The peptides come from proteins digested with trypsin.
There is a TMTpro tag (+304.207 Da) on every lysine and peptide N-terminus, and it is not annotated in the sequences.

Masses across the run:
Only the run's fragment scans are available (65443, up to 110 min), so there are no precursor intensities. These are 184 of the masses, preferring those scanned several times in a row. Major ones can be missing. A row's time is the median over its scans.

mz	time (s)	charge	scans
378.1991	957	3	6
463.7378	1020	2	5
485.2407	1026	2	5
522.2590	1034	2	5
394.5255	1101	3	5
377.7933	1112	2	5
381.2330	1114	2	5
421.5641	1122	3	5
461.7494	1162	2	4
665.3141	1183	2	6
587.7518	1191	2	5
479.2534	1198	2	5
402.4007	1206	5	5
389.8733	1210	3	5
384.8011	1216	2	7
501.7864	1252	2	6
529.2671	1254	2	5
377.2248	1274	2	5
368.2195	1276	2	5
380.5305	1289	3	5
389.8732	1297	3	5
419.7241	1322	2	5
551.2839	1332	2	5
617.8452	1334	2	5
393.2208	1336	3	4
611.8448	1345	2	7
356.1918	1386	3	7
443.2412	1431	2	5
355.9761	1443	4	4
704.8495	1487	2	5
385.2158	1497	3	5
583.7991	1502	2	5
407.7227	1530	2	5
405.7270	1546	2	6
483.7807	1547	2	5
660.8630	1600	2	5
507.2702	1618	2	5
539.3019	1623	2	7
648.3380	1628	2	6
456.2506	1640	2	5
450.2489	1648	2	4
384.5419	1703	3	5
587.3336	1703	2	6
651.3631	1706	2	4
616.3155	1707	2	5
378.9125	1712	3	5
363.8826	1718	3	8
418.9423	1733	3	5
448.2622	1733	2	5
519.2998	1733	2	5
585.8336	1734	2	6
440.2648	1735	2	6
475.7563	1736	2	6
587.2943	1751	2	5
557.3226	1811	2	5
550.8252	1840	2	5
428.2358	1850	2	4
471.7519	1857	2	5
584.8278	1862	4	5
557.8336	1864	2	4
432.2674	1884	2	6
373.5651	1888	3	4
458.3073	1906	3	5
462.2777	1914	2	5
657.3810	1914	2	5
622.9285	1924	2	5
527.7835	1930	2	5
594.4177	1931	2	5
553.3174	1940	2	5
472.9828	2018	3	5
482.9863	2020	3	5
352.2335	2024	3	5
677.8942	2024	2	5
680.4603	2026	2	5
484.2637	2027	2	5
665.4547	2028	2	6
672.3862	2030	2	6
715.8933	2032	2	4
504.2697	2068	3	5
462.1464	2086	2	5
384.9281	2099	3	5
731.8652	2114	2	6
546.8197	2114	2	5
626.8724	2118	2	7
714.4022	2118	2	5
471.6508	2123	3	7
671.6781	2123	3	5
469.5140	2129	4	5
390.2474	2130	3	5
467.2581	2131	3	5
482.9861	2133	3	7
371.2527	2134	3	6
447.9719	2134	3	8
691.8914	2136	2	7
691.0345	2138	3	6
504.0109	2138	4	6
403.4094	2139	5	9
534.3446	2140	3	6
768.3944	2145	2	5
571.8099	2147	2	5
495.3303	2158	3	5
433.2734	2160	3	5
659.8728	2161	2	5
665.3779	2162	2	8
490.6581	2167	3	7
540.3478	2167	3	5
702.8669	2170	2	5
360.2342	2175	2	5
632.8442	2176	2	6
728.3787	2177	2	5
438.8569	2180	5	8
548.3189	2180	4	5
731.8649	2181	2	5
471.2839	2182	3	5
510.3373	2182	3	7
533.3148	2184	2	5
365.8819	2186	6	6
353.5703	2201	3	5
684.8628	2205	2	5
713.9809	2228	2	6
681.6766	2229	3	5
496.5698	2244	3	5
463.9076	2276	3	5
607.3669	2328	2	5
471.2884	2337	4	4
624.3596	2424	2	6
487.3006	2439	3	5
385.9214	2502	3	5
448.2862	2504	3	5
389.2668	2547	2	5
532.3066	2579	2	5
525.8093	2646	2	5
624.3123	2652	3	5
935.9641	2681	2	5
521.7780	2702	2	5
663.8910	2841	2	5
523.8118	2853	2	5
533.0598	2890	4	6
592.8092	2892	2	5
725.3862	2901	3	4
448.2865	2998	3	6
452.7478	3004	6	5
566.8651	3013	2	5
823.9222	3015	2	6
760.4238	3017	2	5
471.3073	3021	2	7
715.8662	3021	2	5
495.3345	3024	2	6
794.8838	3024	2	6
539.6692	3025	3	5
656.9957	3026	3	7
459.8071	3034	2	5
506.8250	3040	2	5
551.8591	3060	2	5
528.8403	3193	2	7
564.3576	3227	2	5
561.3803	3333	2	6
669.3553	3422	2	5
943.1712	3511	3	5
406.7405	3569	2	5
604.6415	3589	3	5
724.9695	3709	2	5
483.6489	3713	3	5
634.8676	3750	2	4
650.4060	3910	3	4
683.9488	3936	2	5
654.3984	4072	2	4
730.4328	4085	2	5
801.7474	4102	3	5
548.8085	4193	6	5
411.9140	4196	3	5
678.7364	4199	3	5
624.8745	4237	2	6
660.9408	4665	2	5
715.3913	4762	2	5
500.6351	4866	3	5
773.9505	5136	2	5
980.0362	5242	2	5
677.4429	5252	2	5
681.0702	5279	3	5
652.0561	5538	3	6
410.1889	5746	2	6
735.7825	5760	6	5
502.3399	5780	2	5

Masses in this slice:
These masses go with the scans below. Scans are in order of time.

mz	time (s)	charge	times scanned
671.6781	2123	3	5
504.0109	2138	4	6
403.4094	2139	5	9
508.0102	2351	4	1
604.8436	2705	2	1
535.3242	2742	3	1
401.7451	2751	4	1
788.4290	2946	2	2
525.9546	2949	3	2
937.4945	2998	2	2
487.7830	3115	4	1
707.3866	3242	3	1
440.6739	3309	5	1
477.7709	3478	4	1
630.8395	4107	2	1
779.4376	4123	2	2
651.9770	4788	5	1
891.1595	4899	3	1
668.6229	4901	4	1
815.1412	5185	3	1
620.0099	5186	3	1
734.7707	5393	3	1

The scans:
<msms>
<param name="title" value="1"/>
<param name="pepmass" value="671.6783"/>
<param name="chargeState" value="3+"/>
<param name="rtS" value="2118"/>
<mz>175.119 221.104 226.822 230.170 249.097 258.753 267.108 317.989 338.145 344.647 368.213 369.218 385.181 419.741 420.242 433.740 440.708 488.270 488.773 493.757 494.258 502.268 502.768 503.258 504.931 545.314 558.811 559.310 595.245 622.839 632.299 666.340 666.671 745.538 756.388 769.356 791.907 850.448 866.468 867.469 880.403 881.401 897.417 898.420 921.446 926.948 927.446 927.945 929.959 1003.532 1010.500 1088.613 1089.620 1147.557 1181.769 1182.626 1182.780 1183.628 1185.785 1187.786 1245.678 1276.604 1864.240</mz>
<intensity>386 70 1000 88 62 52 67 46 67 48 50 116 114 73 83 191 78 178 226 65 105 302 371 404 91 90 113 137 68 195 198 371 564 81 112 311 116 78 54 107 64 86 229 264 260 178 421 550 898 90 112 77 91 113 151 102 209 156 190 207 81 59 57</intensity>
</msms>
Peak assignments: 175.119 y1, 503.258 y4, 632.299 y5, 769.356 y6, 385.181 y6++, 897.417 y7, 1010.500 y8, 1147.557 y9, 1276.604 y10, 369.218 b3++, 866.468 b4, 433.740 b4++, 1003.532 b5, 502.268 b5++, 558.811 b6++, 622.839 b7++, 493.757 b5-NH3++, 338.145 HEA internal, 502.768 b5++ isotope, 559.310 b6++ isotope
Best hit: RFEEHLQHEAQER
Estimated confidence: confident
Other possibilities: none in contention

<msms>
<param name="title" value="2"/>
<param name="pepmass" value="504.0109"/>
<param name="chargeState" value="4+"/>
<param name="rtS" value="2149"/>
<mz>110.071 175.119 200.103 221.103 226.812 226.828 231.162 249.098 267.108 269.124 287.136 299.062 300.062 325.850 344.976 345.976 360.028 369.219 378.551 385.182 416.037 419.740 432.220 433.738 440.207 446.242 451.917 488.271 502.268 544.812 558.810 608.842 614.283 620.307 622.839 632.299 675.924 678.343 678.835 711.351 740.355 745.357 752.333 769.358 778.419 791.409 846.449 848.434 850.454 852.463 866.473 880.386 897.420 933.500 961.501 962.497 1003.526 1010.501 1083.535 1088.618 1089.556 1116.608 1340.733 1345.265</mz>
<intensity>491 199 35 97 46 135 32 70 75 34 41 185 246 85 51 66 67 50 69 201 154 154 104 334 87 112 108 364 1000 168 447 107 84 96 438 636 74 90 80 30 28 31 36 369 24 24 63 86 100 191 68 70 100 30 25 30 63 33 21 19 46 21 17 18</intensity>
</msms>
The same neutral mass as scan 1, in a different charge state. Recurring here: scan 1's b6++, b7++, y1, y5, y6, y6++, y7 and y8.
Peak assignments: 175.119 y1, 432.220 y3, 632.299 y5, 769.358 y6, 385.182 y6++, 897.420 y7, 1010.501 y8, 231.162 b1++, 369.219 b3++, 866.473 b4, 433.738 b4++, 1003.526 b5, 502.268 b5++, 1116.608 b6, 558.810 b6++, 622.839 b7++, 791.409 b10++, 287.136 y2-NH3, 752.333 y6-NH3, 880.386 y7-NH3, 440.207 y7-H2O++, 1088.618 a6, 200.103 AQ internal, 249.098 EH-H2O internal, 267.108 EH internal, 110.071 imm. H
Best hit: RFEEHLQHEAQER
Estimated confidence: confident
Other possibilities: none in contention

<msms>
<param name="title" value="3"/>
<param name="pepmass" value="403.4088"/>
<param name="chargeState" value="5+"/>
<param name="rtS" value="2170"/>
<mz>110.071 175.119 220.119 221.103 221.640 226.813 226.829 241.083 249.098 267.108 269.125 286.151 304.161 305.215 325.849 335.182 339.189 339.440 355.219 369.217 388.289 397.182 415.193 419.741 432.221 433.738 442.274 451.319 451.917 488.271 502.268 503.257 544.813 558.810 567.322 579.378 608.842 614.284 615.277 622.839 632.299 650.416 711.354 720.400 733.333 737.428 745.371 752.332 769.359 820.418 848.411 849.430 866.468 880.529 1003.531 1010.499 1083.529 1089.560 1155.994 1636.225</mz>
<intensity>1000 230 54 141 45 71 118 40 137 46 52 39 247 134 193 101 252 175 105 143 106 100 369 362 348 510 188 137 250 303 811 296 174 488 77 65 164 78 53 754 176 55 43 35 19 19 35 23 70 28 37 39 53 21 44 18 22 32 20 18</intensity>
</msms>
Same neutral mass as scan 1, in a different charge state. Shared peaks include scan 1's b5++, b6++, b7++, y1, y4, y5, y6 and y8.
Peak assignments: 175.119 y1, 304.161 y2, 432.221 y3, 503.257 y4, 632.299 y5, 769.359 y6, 1010.499 y8, 737.428 b3, 369.217 b3++, 866.468 b4, 433.738 b4++, 1003.531 b5, 502.268 b5++, 335.182 b5+++, 558.810 b6++, 622.839 b7++, 286.151 y2-H2O, 415.193 y3-NH3, 614.284 y5-H2O, 615.277 y5-NH3, 752.332 y6-NH3, 720.400 b3-NH3, 249.098 EH-H2O internal, 267.108 EH internal, 110.071 imm. H, 305.215 tag ion
Best hit: RFEEHLQHEAQER
Estimated confidence: confident
Other possibilities: none in contention

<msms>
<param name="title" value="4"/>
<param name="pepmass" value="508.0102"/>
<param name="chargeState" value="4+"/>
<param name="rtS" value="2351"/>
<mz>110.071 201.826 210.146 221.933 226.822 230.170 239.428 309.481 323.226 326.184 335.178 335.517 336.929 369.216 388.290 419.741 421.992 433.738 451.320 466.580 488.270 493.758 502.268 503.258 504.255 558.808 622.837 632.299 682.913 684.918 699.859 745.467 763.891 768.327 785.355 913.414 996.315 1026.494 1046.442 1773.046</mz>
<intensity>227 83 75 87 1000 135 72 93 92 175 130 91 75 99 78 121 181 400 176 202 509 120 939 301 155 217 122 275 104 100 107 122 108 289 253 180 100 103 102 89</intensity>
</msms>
Against scan 2, this peptide measures about 16.00 Da heavier. The peaks in common include that scan's b3++, b4++, b5++, b6++, b7++ and y5. Shifted by that mass: that scan's y6 to 785.355, y7 to 913.414, y8 to 1026.494.
Peak assignments: 503.258 y4, 632.299 y5, 785.355 y6, 913.414 y7, 1026.494 y8, 369.216 b3++, 433.738 b4++, 502.268 b5++, 335.178 b5+++, 558.808 b6++, 622.837 b7++, 466.580 b8+++, 763.891 b9++, 768.327 y6-NH3, 493.758 b5-NH3++, 110.071 imm. H
Best hit: RFEEHLQH(+15.99)EAQER
Estimated confidence: fairly confident
Other possibilities: none in contention

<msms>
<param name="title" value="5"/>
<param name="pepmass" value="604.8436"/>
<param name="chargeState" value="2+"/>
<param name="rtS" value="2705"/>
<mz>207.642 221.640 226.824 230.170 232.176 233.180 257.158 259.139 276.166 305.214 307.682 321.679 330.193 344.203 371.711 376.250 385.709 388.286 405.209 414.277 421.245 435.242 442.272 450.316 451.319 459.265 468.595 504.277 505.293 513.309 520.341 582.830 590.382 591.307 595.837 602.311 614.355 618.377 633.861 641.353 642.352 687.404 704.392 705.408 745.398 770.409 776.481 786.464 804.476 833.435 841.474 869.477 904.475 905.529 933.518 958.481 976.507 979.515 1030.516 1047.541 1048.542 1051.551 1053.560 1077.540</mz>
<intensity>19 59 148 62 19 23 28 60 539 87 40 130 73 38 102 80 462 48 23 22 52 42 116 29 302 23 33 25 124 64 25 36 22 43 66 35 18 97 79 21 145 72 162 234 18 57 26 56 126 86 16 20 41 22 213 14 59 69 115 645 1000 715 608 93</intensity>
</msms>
Peak assignments: 276.166 y2, 405.209 y3, 504.277 y4, 591.307 y5, 704.392 y6, 833.435 y7, 376.250 b1, 505.293 b2, 618.377 b3, 705.408 b4, 804.476 b5, 933.518 b6, 259.139 y2-NH3, 687.404 b4-H2O, 786.464 b5-H2O, 590.382 a3, 776.481 a5, 905.529 a6, 595.837 prec-H2O++, 305.214 tag ion
Best hit: AELSVETR
Estimated confidence: confident
Other possibilities: none in contention

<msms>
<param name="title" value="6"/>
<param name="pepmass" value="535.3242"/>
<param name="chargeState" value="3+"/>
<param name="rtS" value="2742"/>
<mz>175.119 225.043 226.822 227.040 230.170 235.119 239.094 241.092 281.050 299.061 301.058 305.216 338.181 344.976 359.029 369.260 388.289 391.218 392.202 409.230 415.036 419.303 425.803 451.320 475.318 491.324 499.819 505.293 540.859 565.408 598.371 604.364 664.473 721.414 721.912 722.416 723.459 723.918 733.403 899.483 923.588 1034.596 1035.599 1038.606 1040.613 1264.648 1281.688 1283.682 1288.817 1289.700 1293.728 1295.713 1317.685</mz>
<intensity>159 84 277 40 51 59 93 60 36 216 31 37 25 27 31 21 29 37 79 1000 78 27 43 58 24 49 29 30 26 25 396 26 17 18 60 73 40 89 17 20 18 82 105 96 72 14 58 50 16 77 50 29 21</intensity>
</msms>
Peak assignments: 175.119 y1, 409.230 y3, 369.260 b1++, 425.803 b2++, 491.324 b3++, 540.859 b4++, 598.371 b5++, 391.218 y3-H2O, 392.202 y3-NH3, 235.119 PH internal, 305.216 tag ion
Best hit: KLMVDPHR
Estimated confidence: confident
Other possibilities: none in contention

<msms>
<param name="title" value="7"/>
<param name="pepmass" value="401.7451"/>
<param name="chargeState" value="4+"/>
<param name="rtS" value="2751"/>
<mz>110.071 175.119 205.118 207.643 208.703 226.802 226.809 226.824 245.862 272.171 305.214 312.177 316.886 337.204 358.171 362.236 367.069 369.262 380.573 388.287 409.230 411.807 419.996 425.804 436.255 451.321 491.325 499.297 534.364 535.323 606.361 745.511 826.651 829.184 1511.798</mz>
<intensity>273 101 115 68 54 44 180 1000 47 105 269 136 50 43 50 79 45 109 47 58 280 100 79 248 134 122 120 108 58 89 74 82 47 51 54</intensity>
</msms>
The same neutral mass as scan 6, at another charge and at about the same time. Recurring here: that scan's b1++, b2++, b3++, y1 and y3.
Peak assignments: 175.119 y1, 312.177 y2, 409.230 y3, 205.118 y3++, 369.262 b1++, 425.804 b2++, 491.325 b3++, 535.323 prec+++, 110.071 imm. H, 305.214 tag ion
Best hit: KLMVDPHR
Estimated confidence: confident
Other possibilities: none in contention

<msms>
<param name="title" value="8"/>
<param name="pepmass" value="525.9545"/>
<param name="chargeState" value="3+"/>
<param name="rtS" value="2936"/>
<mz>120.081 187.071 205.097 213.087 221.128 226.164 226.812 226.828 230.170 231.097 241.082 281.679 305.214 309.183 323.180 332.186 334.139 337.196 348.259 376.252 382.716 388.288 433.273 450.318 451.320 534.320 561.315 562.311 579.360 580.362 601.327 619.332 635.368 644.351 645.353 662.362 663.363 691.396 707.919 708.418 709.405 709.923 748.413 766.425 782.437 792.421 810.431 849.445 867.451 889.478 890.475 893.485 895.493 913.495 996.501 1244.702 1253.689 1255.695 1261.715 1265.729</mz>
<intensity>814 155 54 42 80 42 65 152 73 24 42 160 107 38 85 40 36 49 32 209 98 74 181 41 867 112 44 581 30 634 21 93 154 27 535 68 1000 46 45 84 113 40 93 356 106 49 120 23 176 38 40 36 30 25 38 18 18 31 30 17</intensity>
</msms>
Peak assignments: 451.320 y1, 226.164 y1++, 580.362 y2, 709.405 y3, 766.425 y4, 913.495 y5, 376.252 b1, 433.273 b2, 562.311 b3, 663.363 b4, 810.431 b5, 867.451 b6, 996.501 b7, 281.679 y2-H2O++, 691.396 y3-H2O, 748.413 y4-H2O, 895.493 y5-H2O, 645.353 b4-H2O, 792.421 b5-H2O, 849.445 b6-H2O, 348.259 a1, 534.320 a3, 635.368 a4, 782.437 a5, 187.071 GE internal, 205.097 FG internal, 213.087 ET-H2O internal, 231.097 ET internal, 334.139 FGE internal, 120.081 imm. F, 305.214 tag ion
Best hit: AGETFGEEK
Estimated confidence: confident
Other possibilities: none in contention

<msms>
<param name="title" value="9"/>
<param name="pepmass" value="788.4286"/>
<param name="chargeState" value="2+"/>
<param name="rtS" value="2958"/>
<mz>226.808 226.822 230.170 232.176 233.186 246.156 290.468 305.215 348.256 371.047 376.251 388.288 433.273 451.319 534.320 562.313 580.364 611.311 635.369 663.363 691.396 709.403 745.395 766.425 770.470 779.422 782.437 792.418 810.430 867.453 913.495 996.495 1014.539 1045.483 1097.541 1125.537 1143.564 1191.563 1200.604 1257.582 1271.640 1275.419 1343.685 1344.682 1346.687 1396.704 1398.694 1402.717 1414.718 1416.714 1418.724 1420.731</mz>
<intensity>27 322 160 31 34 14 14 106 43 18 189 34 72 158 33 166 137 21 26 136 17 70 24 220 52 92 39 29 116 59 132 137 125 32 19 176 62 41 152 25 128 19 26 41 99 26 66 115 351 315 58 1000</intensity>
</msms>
Same neutral mass as scan 8, at another charge and at about the same time. Recurring here: scan 8's b5, b6, b7, y1, y2, y3, y4 and y5.
Peak assignments: 451.319 y1, 580.364 y2, 709.403 y3, 766.425 y4, 913.495 y5, 1014.539 y6, 1200.604 y8, 376.251 b1, 433.273 b2, 562.313 b3, 663.363 b4, 810.430 b5, 867.453 b6, 996.495 b7, 1125.537 b8, 691.396 y3-H2O, 792.418 b5-H2O, 348.256 a1, 534.320 a3, 635.369 a4, 782.437 a5, 1097.541 a8, 779.422 prec-H2O++, 305.215 tag ion
Best hit: AGETFGEEK
Estimated confidence: confident
Other possibilities: none in contention

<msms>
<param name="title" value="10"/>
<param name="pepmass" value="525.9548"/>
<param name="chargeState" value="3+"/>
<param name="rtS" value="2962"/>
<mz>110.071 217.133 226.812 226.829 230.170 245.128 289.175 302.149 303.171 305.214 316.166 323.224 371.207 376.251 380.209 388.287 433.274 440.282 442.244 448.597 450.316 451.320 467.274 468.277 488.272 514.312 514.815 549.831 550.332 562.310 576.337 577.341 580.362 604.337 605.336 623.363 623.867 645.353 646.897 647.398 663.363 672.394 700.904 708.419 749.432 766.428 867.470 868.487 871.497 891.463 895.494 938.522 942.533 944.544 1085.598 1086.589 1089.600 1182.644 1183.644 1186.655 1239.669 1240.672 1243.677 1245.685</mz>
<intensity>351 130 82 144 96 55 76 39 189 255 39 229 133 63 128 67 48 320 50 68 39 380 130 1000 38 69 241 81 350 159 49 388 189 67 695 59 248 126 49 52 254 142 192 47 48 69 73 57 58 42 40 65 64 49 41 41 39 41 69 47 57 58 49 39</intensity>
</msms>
Same neutral mass as scan 9, in a different charge state and at about the same time. Recurring here: that scan's b1, b2, b3, b4, y1, y2 and y4.
Peak assignments: 451.320 y1, 580.362 y2, 766.428 y4, 376.251 b1, 433.274 b2, 562.310 b3, 663.363 b4, 895.494 y5-H2O, 645.353 b4-H2O, 305.214 tag ion
Best hit: AGETFGEEK
Estimated confidence: confident
Other possibilities: none in contention

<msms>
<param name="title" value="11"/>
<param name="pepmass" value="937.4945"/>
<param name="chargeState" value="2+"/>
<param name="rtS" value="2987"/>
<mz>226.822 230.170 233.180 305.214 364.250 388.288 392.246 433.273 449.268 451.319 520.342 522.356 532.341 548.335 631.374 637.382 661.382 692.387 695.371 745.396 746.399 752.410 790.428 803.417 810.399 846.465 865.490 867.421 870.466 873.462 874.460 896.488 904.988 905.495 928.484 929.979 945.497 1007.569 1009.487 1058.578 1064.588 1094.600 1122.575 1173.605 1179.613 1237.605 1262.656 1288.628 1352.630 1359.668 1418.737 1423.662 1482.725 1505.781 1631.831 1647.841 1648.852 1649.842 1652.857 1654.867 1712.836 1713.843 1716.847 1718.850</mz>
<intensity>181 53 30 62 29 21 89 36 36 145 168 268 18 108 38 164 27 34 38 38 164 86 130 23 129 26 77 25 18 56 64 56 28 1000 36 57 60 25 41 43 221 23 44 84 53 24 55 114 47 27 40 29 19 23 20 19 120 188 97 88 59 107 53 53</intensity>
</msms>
Peak assignments: 451.319 y1, 522.356 y2, 637.382 y3, 752.410 y4, 865.490 y5, 1007.569 y7, 1064.588 y8, 1179.613 y9, 392.246 b1, 449.268 b2, 548.335 b3, 695.371 b4, 810.399 b5, 867.421 b6, 1009.487 b8, 1122.575 b9, 1237.605 b10, 1352.630 b11, 1423.662 b12, 1262.656 y10-CH4SO, 1418.737 y12-CH4SO, 631.374 b4-CH4SO, 746.399 b5-CH4SO, 803.417 b6-CH4SO, 874.460 b7-CH4SO, 945.497 b8-CH4SO, 1058.578 b9-CH4SO, 1173.605 b10-CH4SO, 1288.628 b11-CH4SO, 1359.668 b12-CH4SO, 364.250 a1, 520.342 a3, 905.495 prec-CH4SO++, 928.484 prec-H2O++, 305.214 tag ion
Best hit: SGVM(+15.99)DGAALDDAK
Estimated confidence: confident
Other possibilities: none in contention

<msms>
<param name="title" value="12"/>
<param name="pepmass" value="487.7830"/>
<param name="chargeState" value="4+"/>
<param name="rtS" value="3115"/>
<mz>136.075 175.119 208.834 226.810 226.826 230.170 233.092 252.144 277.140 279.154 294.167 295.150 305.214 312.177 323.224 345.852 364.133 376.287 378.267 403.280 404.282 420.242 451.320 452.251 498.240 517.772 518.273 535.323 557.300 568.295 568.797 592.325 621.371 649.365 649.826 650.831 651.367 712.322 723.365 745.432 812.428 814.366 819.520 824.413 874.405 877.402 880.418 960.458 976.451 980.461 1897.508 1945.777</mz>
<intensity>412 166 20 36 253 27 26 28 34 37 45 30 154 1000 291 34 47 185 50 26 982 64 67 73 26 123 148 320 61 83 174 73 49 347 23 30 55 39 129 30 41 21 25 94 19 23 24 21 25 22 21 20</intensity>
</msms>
Peak assignments: nothing assigned
Best hit: not identified

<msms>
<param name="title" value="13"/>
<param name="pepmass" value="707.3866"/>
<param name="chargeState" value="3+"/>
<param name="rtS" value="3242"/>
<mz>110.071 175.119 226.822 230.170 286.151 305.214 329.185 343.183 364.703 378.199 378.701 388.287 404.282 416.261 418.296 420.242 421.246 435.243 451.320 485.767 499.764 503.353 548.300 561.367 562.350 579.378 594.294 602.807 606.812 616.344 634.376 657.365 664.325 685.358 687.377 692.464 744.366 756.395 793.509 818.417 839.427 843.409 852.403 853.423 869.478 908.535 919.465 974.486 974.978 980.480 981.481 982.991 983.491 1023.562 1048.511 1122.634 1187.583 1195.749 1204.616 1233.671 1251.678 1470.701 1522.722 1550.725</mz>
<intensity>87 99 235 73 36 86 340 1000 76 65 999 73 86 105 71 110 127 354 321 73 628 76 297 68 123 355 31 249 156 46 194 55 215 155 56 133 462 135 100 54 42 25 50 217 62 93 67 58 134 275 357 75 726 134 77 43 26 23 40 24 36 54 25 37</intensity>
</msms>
Peak assignments: 451.320 y1, 579.378 y2, 692.464 y3, 793.509 y4, 908.535 y5, 1023.562 y6, 1122.634 y7, 1251.678 y8, 420.242 b1, 548.300 b3, 685.358 b4, 343.183 b4++, 756.395 b5, 378.701 b5++, 869.478 b6, 435.243 b6++, 499.764 b7++, 606.812 b9++, 664.325 b10++, 561.367 y2-H2O, 562.350 y2-NH3, 1233.671 y8-H2O, 657.365 a4, 110.071 imm. H, 305.214 tag ion
Best hit: DAGHAIEVDDTIQK
Estimated confidence: confident
Other possibilities: none in contention
Likely co-fragmented peptide: LSEPADRETMAAELQR [z=3] - 175.119 y1, 416.261 y3, 616.344 y5, 634.376 b3, 687.377 y6, 818.417 y7, 919.465 y8, 1048.511 y9, 1204.616 y10

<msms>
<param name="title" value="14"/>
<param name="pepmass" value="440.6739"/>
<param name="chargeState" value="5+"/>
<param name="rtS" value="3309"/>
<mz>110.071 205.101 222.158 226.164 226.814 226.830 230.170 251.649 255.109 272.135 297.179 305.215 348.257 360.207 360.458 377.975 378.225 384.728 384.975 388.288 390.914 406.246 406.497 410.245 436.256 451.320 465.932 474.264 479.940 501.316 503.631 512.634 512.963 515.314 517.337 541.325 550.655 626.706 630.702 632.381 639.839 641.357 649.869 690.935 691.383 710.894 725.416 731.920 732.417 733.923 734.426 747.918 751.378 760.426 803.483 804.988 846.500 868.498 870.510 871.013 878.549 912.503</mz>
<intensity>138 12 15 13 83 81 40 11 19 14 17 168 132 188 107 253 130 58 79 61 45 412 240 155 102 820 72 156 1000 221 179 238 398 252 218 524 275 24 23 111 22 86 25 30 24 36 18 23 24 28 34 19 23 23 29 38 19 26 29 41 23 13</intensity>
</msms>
Peak assignments: 451.320 y1, 226.164 y1++, 517.337 y6++, 390.914 y7+++, 690.935 y9++, 436.256 b1, 410.245 b4++, 515.314 b6++, 641.357 b8++, 479.940 b9+++, 512.963 b10+++, 550.655 b11+++, 710.894 b9-NH3++, 760.426 b10-NH3++, 272.135 DR internal, 110.071 imm. H, 305.215 tag ion
Best hit: MNIRPLHDRVIVK
Estimated confidence: fairly confident
Other possibilities: none in contention

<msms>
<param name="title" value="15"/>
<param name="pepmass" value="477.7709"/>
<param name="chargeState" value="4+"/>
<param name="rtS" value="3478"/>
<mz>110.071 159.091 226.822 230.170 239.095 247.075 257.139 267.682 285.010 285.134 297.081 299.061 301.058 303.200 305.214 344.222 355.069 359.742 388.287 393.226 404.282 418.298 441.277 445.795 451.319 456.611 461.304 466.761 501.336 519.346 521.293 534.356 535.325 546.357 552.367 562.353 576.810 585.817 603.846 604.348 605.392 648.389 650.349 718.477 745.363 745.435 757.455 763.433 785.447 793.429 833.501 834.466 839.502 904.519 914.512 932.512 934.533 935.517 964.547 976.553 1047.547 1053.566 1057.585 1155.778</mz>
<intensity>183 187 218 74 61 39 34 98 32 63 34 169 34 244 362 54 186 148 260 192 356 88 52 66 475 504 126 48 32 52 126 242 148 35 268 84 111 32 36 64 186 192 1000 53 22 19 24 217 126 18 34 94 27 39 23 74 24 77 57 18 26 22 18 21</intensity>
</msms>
Peak assignments: 451.319 y1, 552.367 y2, 839.502 y4, 976.553 y5, 418.298 b1, 519.346 b2, 648.389 b3, 785.447 b4, 393.226 b4++, 932.512 b5, 466.761 b5++, 585.817 b7++, 534.356 y2-H2O, 267.682 y2-H2O++, 501.336 b2-H2O, 914.512 b5-H2O, 576.810 b7-H2O++, 757.455 a4, 904.519 a5, 110.071 imm. H, 159.091 imm. W, 305.214 tag ion
Best hit: LTEHFHTWTK
Estimated confidence: confident
Other possibilities: none in contention

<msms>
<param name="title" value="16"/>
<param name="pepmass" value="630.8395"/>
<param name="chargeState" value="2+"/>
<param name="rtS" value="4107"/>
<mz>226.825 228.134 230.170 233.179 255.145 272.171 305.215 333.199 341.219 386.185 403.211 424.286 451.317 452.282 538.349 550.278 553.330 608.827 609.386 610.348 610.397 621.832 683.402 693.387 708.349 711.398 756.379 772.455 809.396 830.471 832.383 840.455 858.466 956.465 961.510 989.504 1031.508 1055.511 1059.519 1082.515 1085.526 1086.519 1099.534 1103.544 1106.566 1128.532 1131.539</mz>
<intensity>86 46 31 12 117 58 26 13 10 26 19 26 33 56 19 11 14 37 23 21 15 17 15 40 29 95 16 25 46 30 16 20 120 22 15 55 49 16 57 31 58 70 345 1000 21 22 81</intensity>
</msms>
Peak assignments: 272.171 y2, 403.211 y3, 550.278 y4, 708.349 y6, 809.396 y7, 452.282 b1, 553.330 b2, 610.348 b3, 711.398 b4, 858.466 b5, 989.504 b6, 255.145 y2-NH3, 386.185 y3-NH3, 693.387 b4-H2O, 840.455 b5-H2O, 424.286 a1, 683.402 a4, 830.471 a5, 961.510 a6, 621.832 prec-H2O++, 305.215 tag ion
Best hit: FTGTFMPR
Estimated confidence: confident
Other possibilities: none in contention

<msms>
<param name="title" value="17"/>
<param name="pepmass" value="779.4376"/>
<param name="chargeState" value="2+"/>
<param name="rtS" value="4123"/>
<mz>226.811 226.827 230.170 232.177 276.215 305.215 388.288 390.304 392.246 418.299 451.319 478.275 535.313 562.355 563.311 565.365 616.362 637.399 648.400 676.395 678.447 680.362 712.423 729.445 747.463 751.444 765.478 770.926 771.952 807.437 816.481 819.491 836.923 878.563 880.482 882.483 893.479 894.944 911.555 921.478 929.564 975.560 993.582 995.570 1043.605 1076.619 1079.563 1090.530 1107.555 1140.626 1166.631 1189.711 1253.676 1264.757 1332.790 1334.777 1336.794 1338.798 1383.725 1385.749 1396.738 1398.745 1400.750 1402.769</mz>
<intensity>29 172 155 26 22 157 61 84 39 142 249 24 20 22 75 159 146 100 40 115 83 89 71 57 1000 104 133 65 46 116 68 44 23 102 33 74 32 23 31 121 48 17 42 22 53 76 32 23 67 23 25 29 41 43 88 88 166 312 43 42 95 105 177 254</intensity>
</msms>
Peak assignments: 451.319 y1, 637.399 y2, 751.444 y3, 882.483 y4, 995.570 y5, 1166.631 y7, 392.246 b1, 563.311 b3, 676.395 b4, 807.437 b5, 921.478 b6, 1107.555 b7, 1090.530 b7-NH3, 535.313 a3, 648.400 a4, 893.479 a6, 1079.563 a7, 770.926 prec-NH3++, 305.215 tag ion
Best hit: SGNLMNWK
Estimated confidence: confident
Other possibilities: none in contention
Likely co-fragmented peptide: LM(+15.99)DLSINK [z=2] - 565.365 y2, 678.447 y3, 680.362 b3, 765.478 y4, 878.563 y5, 880.482 b5, 1140.626 y7

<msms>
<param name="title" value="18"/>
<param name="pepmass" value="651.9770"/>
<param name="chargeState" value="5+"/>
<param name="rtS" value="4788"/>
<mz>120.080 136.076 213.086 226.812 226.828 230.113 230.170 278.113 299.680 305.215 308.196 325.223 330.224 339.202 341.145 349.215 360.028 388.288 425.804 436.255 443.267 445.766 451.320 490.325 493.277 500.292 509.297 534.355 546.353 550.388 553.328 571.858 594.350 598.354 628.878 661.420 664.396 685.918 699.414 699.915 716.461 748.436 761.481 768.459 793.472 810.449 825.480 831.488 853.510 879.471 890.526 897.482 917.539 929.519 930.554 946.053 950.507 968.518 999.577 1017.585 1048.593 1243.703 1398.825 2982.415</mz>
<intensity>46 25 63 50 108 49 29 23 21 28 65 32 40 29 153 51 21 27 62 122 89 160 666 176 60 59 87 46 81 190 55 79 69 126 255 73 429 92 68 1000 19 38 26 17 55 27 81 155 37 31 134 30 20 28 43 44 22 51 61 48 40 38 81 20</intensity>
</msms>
Peak assignments: 451.320 y1, 550.388 y2, 793.472 y4, 890.526 y5, 445.766 y5++, 1048.593 y7, 929.519 y15++, 425.804 b2++, 490.325 b3++, 571.858 b4++, 628.878 b5++, 664.396 b6++, 1398.825 b7, 699.915 b7++, 748.436 b8++, 853.510 b10++, 917.539 b11++, 946.053 b12++, 661.420 y3-NH3, 213.086 PD internal, 278.113 YN internal, 308.196 PPL internal, 339.202 PLQ internal, 341.145 PDQ internal, 436.255 PPLQ internal, 493.277 PPLQG internal, 120.080 imm. F, 136.076 imm. Y, 305.215 tag ion
Best hit: LKEYNAAPPLQGFGISAPDQVK
Estimated confidence: confident
Other possibilities: none in contention
Likely co-fragmented peptide: GALLGDVSLGAVM(+15.99)K [z=3] - 546.353 b3, 598.354 y2, 716.461 b5, 768.459 y4, 825.480 y5, 831.488 b6, 930.554 b7, 1017.585 b8

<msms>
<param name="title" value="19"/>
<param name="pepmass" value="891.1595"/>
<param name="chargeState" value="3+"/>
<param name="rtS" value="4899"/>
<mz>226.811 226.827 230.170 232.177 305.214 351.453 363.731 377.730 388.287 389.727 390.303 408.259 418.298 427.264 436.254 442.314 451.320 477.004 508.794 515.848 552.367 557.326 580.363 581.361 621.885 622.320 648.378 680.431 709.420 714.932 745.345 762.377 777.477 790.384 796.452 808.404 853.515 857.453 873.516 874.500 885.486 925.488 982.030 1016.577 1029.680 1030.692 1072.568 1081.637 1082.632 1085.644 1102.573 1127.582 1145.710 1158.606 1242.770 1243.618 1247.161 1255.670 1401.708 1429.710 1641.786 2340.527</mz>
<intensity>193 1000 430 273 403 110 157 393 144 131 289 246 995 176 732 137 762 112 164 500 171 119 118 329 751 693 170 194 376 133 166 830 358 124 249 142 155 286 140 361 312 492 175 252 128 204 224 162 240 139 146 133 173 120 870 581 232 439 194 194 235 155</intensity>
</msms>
Peak assignments: 451.320 y1, 442.314 y2++, 1030.692 y3, 515.848 y3++, 1145.710 y4, 1242.770 y5, 621.885 y5++, 714.932 y6++, 982.030 y11++, 1127.582 y13++, 418.298 b1, 581.361 b2, 709.420 b3, 796.452 b4, 925.488 b5, 1072.568 b6, 1243.618 b8, 1429.710 b9, 1641.786 b11, 1102.573 b13-NH3++, 390.303 a1, 1401.708 a9, 885.486 prec-NH3+++, 305.214 tag ion
Best hit: IYQSEFGNWPDFKK
Estimated confidence: confident
Other possibilities: none in contention

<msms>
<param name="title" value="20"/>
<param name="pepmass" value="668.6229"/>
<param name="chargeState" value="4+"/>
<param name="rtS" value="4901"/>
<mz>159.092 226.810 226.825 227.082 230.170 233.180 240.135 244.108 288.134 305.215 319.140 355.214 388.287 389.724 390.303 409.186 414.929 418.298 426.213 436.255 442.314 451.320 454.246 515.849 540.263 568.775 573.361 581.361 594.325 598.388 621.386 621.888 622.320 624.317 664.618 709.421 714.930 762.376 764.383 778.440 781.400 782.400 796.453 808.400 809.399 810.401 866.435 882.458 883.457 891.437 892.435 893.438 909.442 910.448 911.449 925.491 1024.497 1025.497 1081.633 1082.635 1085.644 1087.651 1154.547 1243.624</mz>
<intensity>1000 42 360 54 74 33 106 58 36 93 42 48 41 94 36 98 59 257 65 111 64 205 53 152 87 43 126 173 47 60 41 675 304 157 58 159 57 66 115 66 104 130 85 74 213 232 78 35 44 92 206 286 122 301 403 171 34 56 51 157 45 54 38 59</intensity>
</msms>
Same neutral mass as scan 19, in a different charge state and at about the same time. The peaks in common include scan 19's b4, b5, b8, y1, y2++, y3++, y5++ and y6++.
Peak assignments: 451.320 y1, 442.314 y2++, 515.849 y3++, 573.361 y4++, 621.888 y5++, 414.929 y5+++, 714.930 y6++, 418.298 b1, 581.361 b2, 709.421 b3, 796.453 b4, 925.491 b5, 1243.624 b8, 778.440 b4-H2O, 390.303 a1, 319.140 FGN internal, 159.092 imm. W, 305.215 tag ion
Best hit: IYQSEFGNWPDFKK
Estimated confidence: confident
Other possibilities: none in contention

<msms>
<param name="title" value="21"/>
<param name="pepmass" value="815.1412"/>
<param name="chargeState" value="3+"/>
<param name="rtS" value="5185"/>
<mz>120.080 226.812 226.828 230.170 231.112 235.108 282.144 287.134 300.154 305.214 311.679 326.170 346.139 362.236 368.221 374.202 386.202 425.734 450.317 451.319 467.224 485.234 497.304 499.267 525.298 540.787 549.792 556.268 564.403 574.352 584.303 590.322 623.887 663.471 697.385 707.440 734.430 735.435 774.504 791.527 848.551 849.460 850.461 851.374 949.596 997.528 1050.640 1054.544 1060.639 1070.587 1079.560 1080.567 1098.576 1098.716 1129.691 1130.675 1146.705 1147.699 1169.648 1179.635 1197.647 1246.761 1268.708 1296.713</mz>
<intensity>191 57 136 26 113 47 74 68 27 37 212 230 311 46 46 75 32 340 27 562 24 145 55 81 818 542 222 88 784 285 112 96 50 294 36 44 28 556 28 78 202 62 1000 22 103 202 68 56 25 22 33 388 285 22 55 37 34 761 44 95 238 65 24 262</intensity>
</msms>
Peak assignments: 451.319 y1, 564.403 y2, 663.471 y3, 791.527 y4, 848.551 y5, 949.596 y6, 1050.640 y7, 1147.699 y8, 574.352 y8++, 1246.761 y9, 623.887 y9++, 362.236 b1, 525.298 b2, 735.435 b4, 850.461 b5, 997.528 b6, 1098.576 b7, 1197.647 b8, 1296.713 b9, 774.504 y4-NH3, 1129.691 y8-H2O, 1130.675 y8-NH3, 1080.567 b7-H2O, 1179.635 b8-H2O, 497.304 a2, 707.440 a4, 1070.587 a7, 1169.648 a8, 282.144 PTT-H2O internal, 287.134 TGQ internal, 300.154 PTT internal, 326.170 PLD internal, 386.202 TGQV internal, 485.234 PTTGQ internal, 584.303 PTTGQV internal, 120.080 imm. F, 305.214 tag ion
Best hit: GYPLDFTVVPTTGQVLK
Estimated confidence: confident
Other possibilities: none in contention

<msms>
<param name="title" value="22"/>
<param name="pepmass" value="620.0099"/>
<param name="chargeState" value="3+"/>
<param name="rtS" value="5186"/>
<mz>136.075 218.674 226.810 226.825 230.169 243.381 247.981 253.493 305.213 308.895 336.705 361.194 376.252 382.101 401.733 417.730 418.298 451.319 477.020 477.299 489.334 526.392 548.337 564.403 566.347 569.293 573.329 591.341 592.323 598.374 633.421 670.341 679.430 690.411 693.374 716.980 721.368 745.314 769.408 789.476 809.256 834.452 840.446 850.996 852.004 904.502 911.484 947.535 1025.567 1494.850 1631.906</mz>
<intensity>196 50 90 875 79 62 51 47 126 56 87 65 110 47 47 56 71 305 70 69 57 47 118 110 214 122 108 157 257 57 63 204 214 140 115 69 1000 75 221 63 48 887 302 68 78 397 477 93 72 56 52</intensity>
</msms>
Peak assignments: 361.194 y2, 569.293 y4, 670.341 y5, 769.408 y6, 840.446 y7, 911.484 y8, 376.252 b1, 477.299 b2, 592.323 b3, 721.368 b4, 834.452 b5, 947.535 b6, 693.374 a4, 305.213 tag ion
Best hit: ATDELIAAVTAHWR
Estimated confidence: confident
Other possibilities: none in contention

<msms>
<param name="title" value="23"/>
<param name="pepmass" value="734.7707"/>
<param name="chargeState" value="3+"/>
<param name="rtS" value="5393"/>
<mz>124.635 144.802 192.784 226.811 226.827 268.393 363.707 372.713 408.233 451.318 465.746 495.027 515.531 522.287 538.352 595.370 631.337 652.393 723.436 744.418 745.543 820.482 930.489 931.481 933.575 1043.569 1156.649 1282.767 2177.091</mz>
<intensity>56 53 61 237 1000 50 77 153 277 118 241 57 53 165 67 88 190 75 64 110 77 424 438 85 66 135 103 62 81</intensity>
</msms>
Peak assignments: 451.318 y1, 538.352 y2, 595.370 y3, 652.393 y4, 723.436 y5, 820.482 y6, 933.575 y7, 631.337 b4, 744.418 b5, 930.489 b7, 1043.569 b8, 1156.649 b9
Best hit: AD(-18.01)GTLADLLILPAGGSK
Estimated confidence: tentative
Other possibilities: ADGT(-18.01)LADLLILPAGGSK (tentative)
Too few site-determining ions to place the modification firmly.

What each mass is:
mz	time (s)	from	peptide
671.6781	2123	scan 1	RFEEHLQHEAQER
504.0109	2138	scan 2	RFEEHLQHEAQER
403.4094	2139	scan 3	RFEEHLQHEAQER
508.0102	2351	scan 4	RFEEHLQH(+15.99)EAQER
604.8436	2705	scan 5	AELSVETR
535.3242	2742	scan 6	KLMVDPHR
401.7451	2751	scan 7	KLMVDPHR
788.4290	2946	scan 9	AGETFGEEK
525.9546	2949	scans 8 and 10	AGETFGEEK
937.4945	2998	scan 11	SGVM(+15.99)DGAALDDAK
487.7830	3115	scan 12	no label
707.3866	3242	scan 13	DAGHAIEVDDTIQK
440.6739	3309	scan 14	MNIRPLHDRVIVK
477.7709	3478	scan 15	LTEHFHTWTK
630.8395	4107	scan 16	FTGTFMPR
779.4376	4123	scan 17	SGNLMNWK
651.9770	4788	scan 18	LKEYNAAPPLQGFGISAPDQVK
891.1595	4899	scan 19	IYQSEFGNWPDFKK
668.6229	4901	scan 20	IYQSEFGNWPDFKK
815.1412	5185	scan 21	GYPLDFTVVPTTGQVLK
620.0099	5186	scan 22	ATDELIAAVTAHWR
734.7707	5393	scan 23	AD(-18.01)GTLADLLILPAGGSK (site uncertain)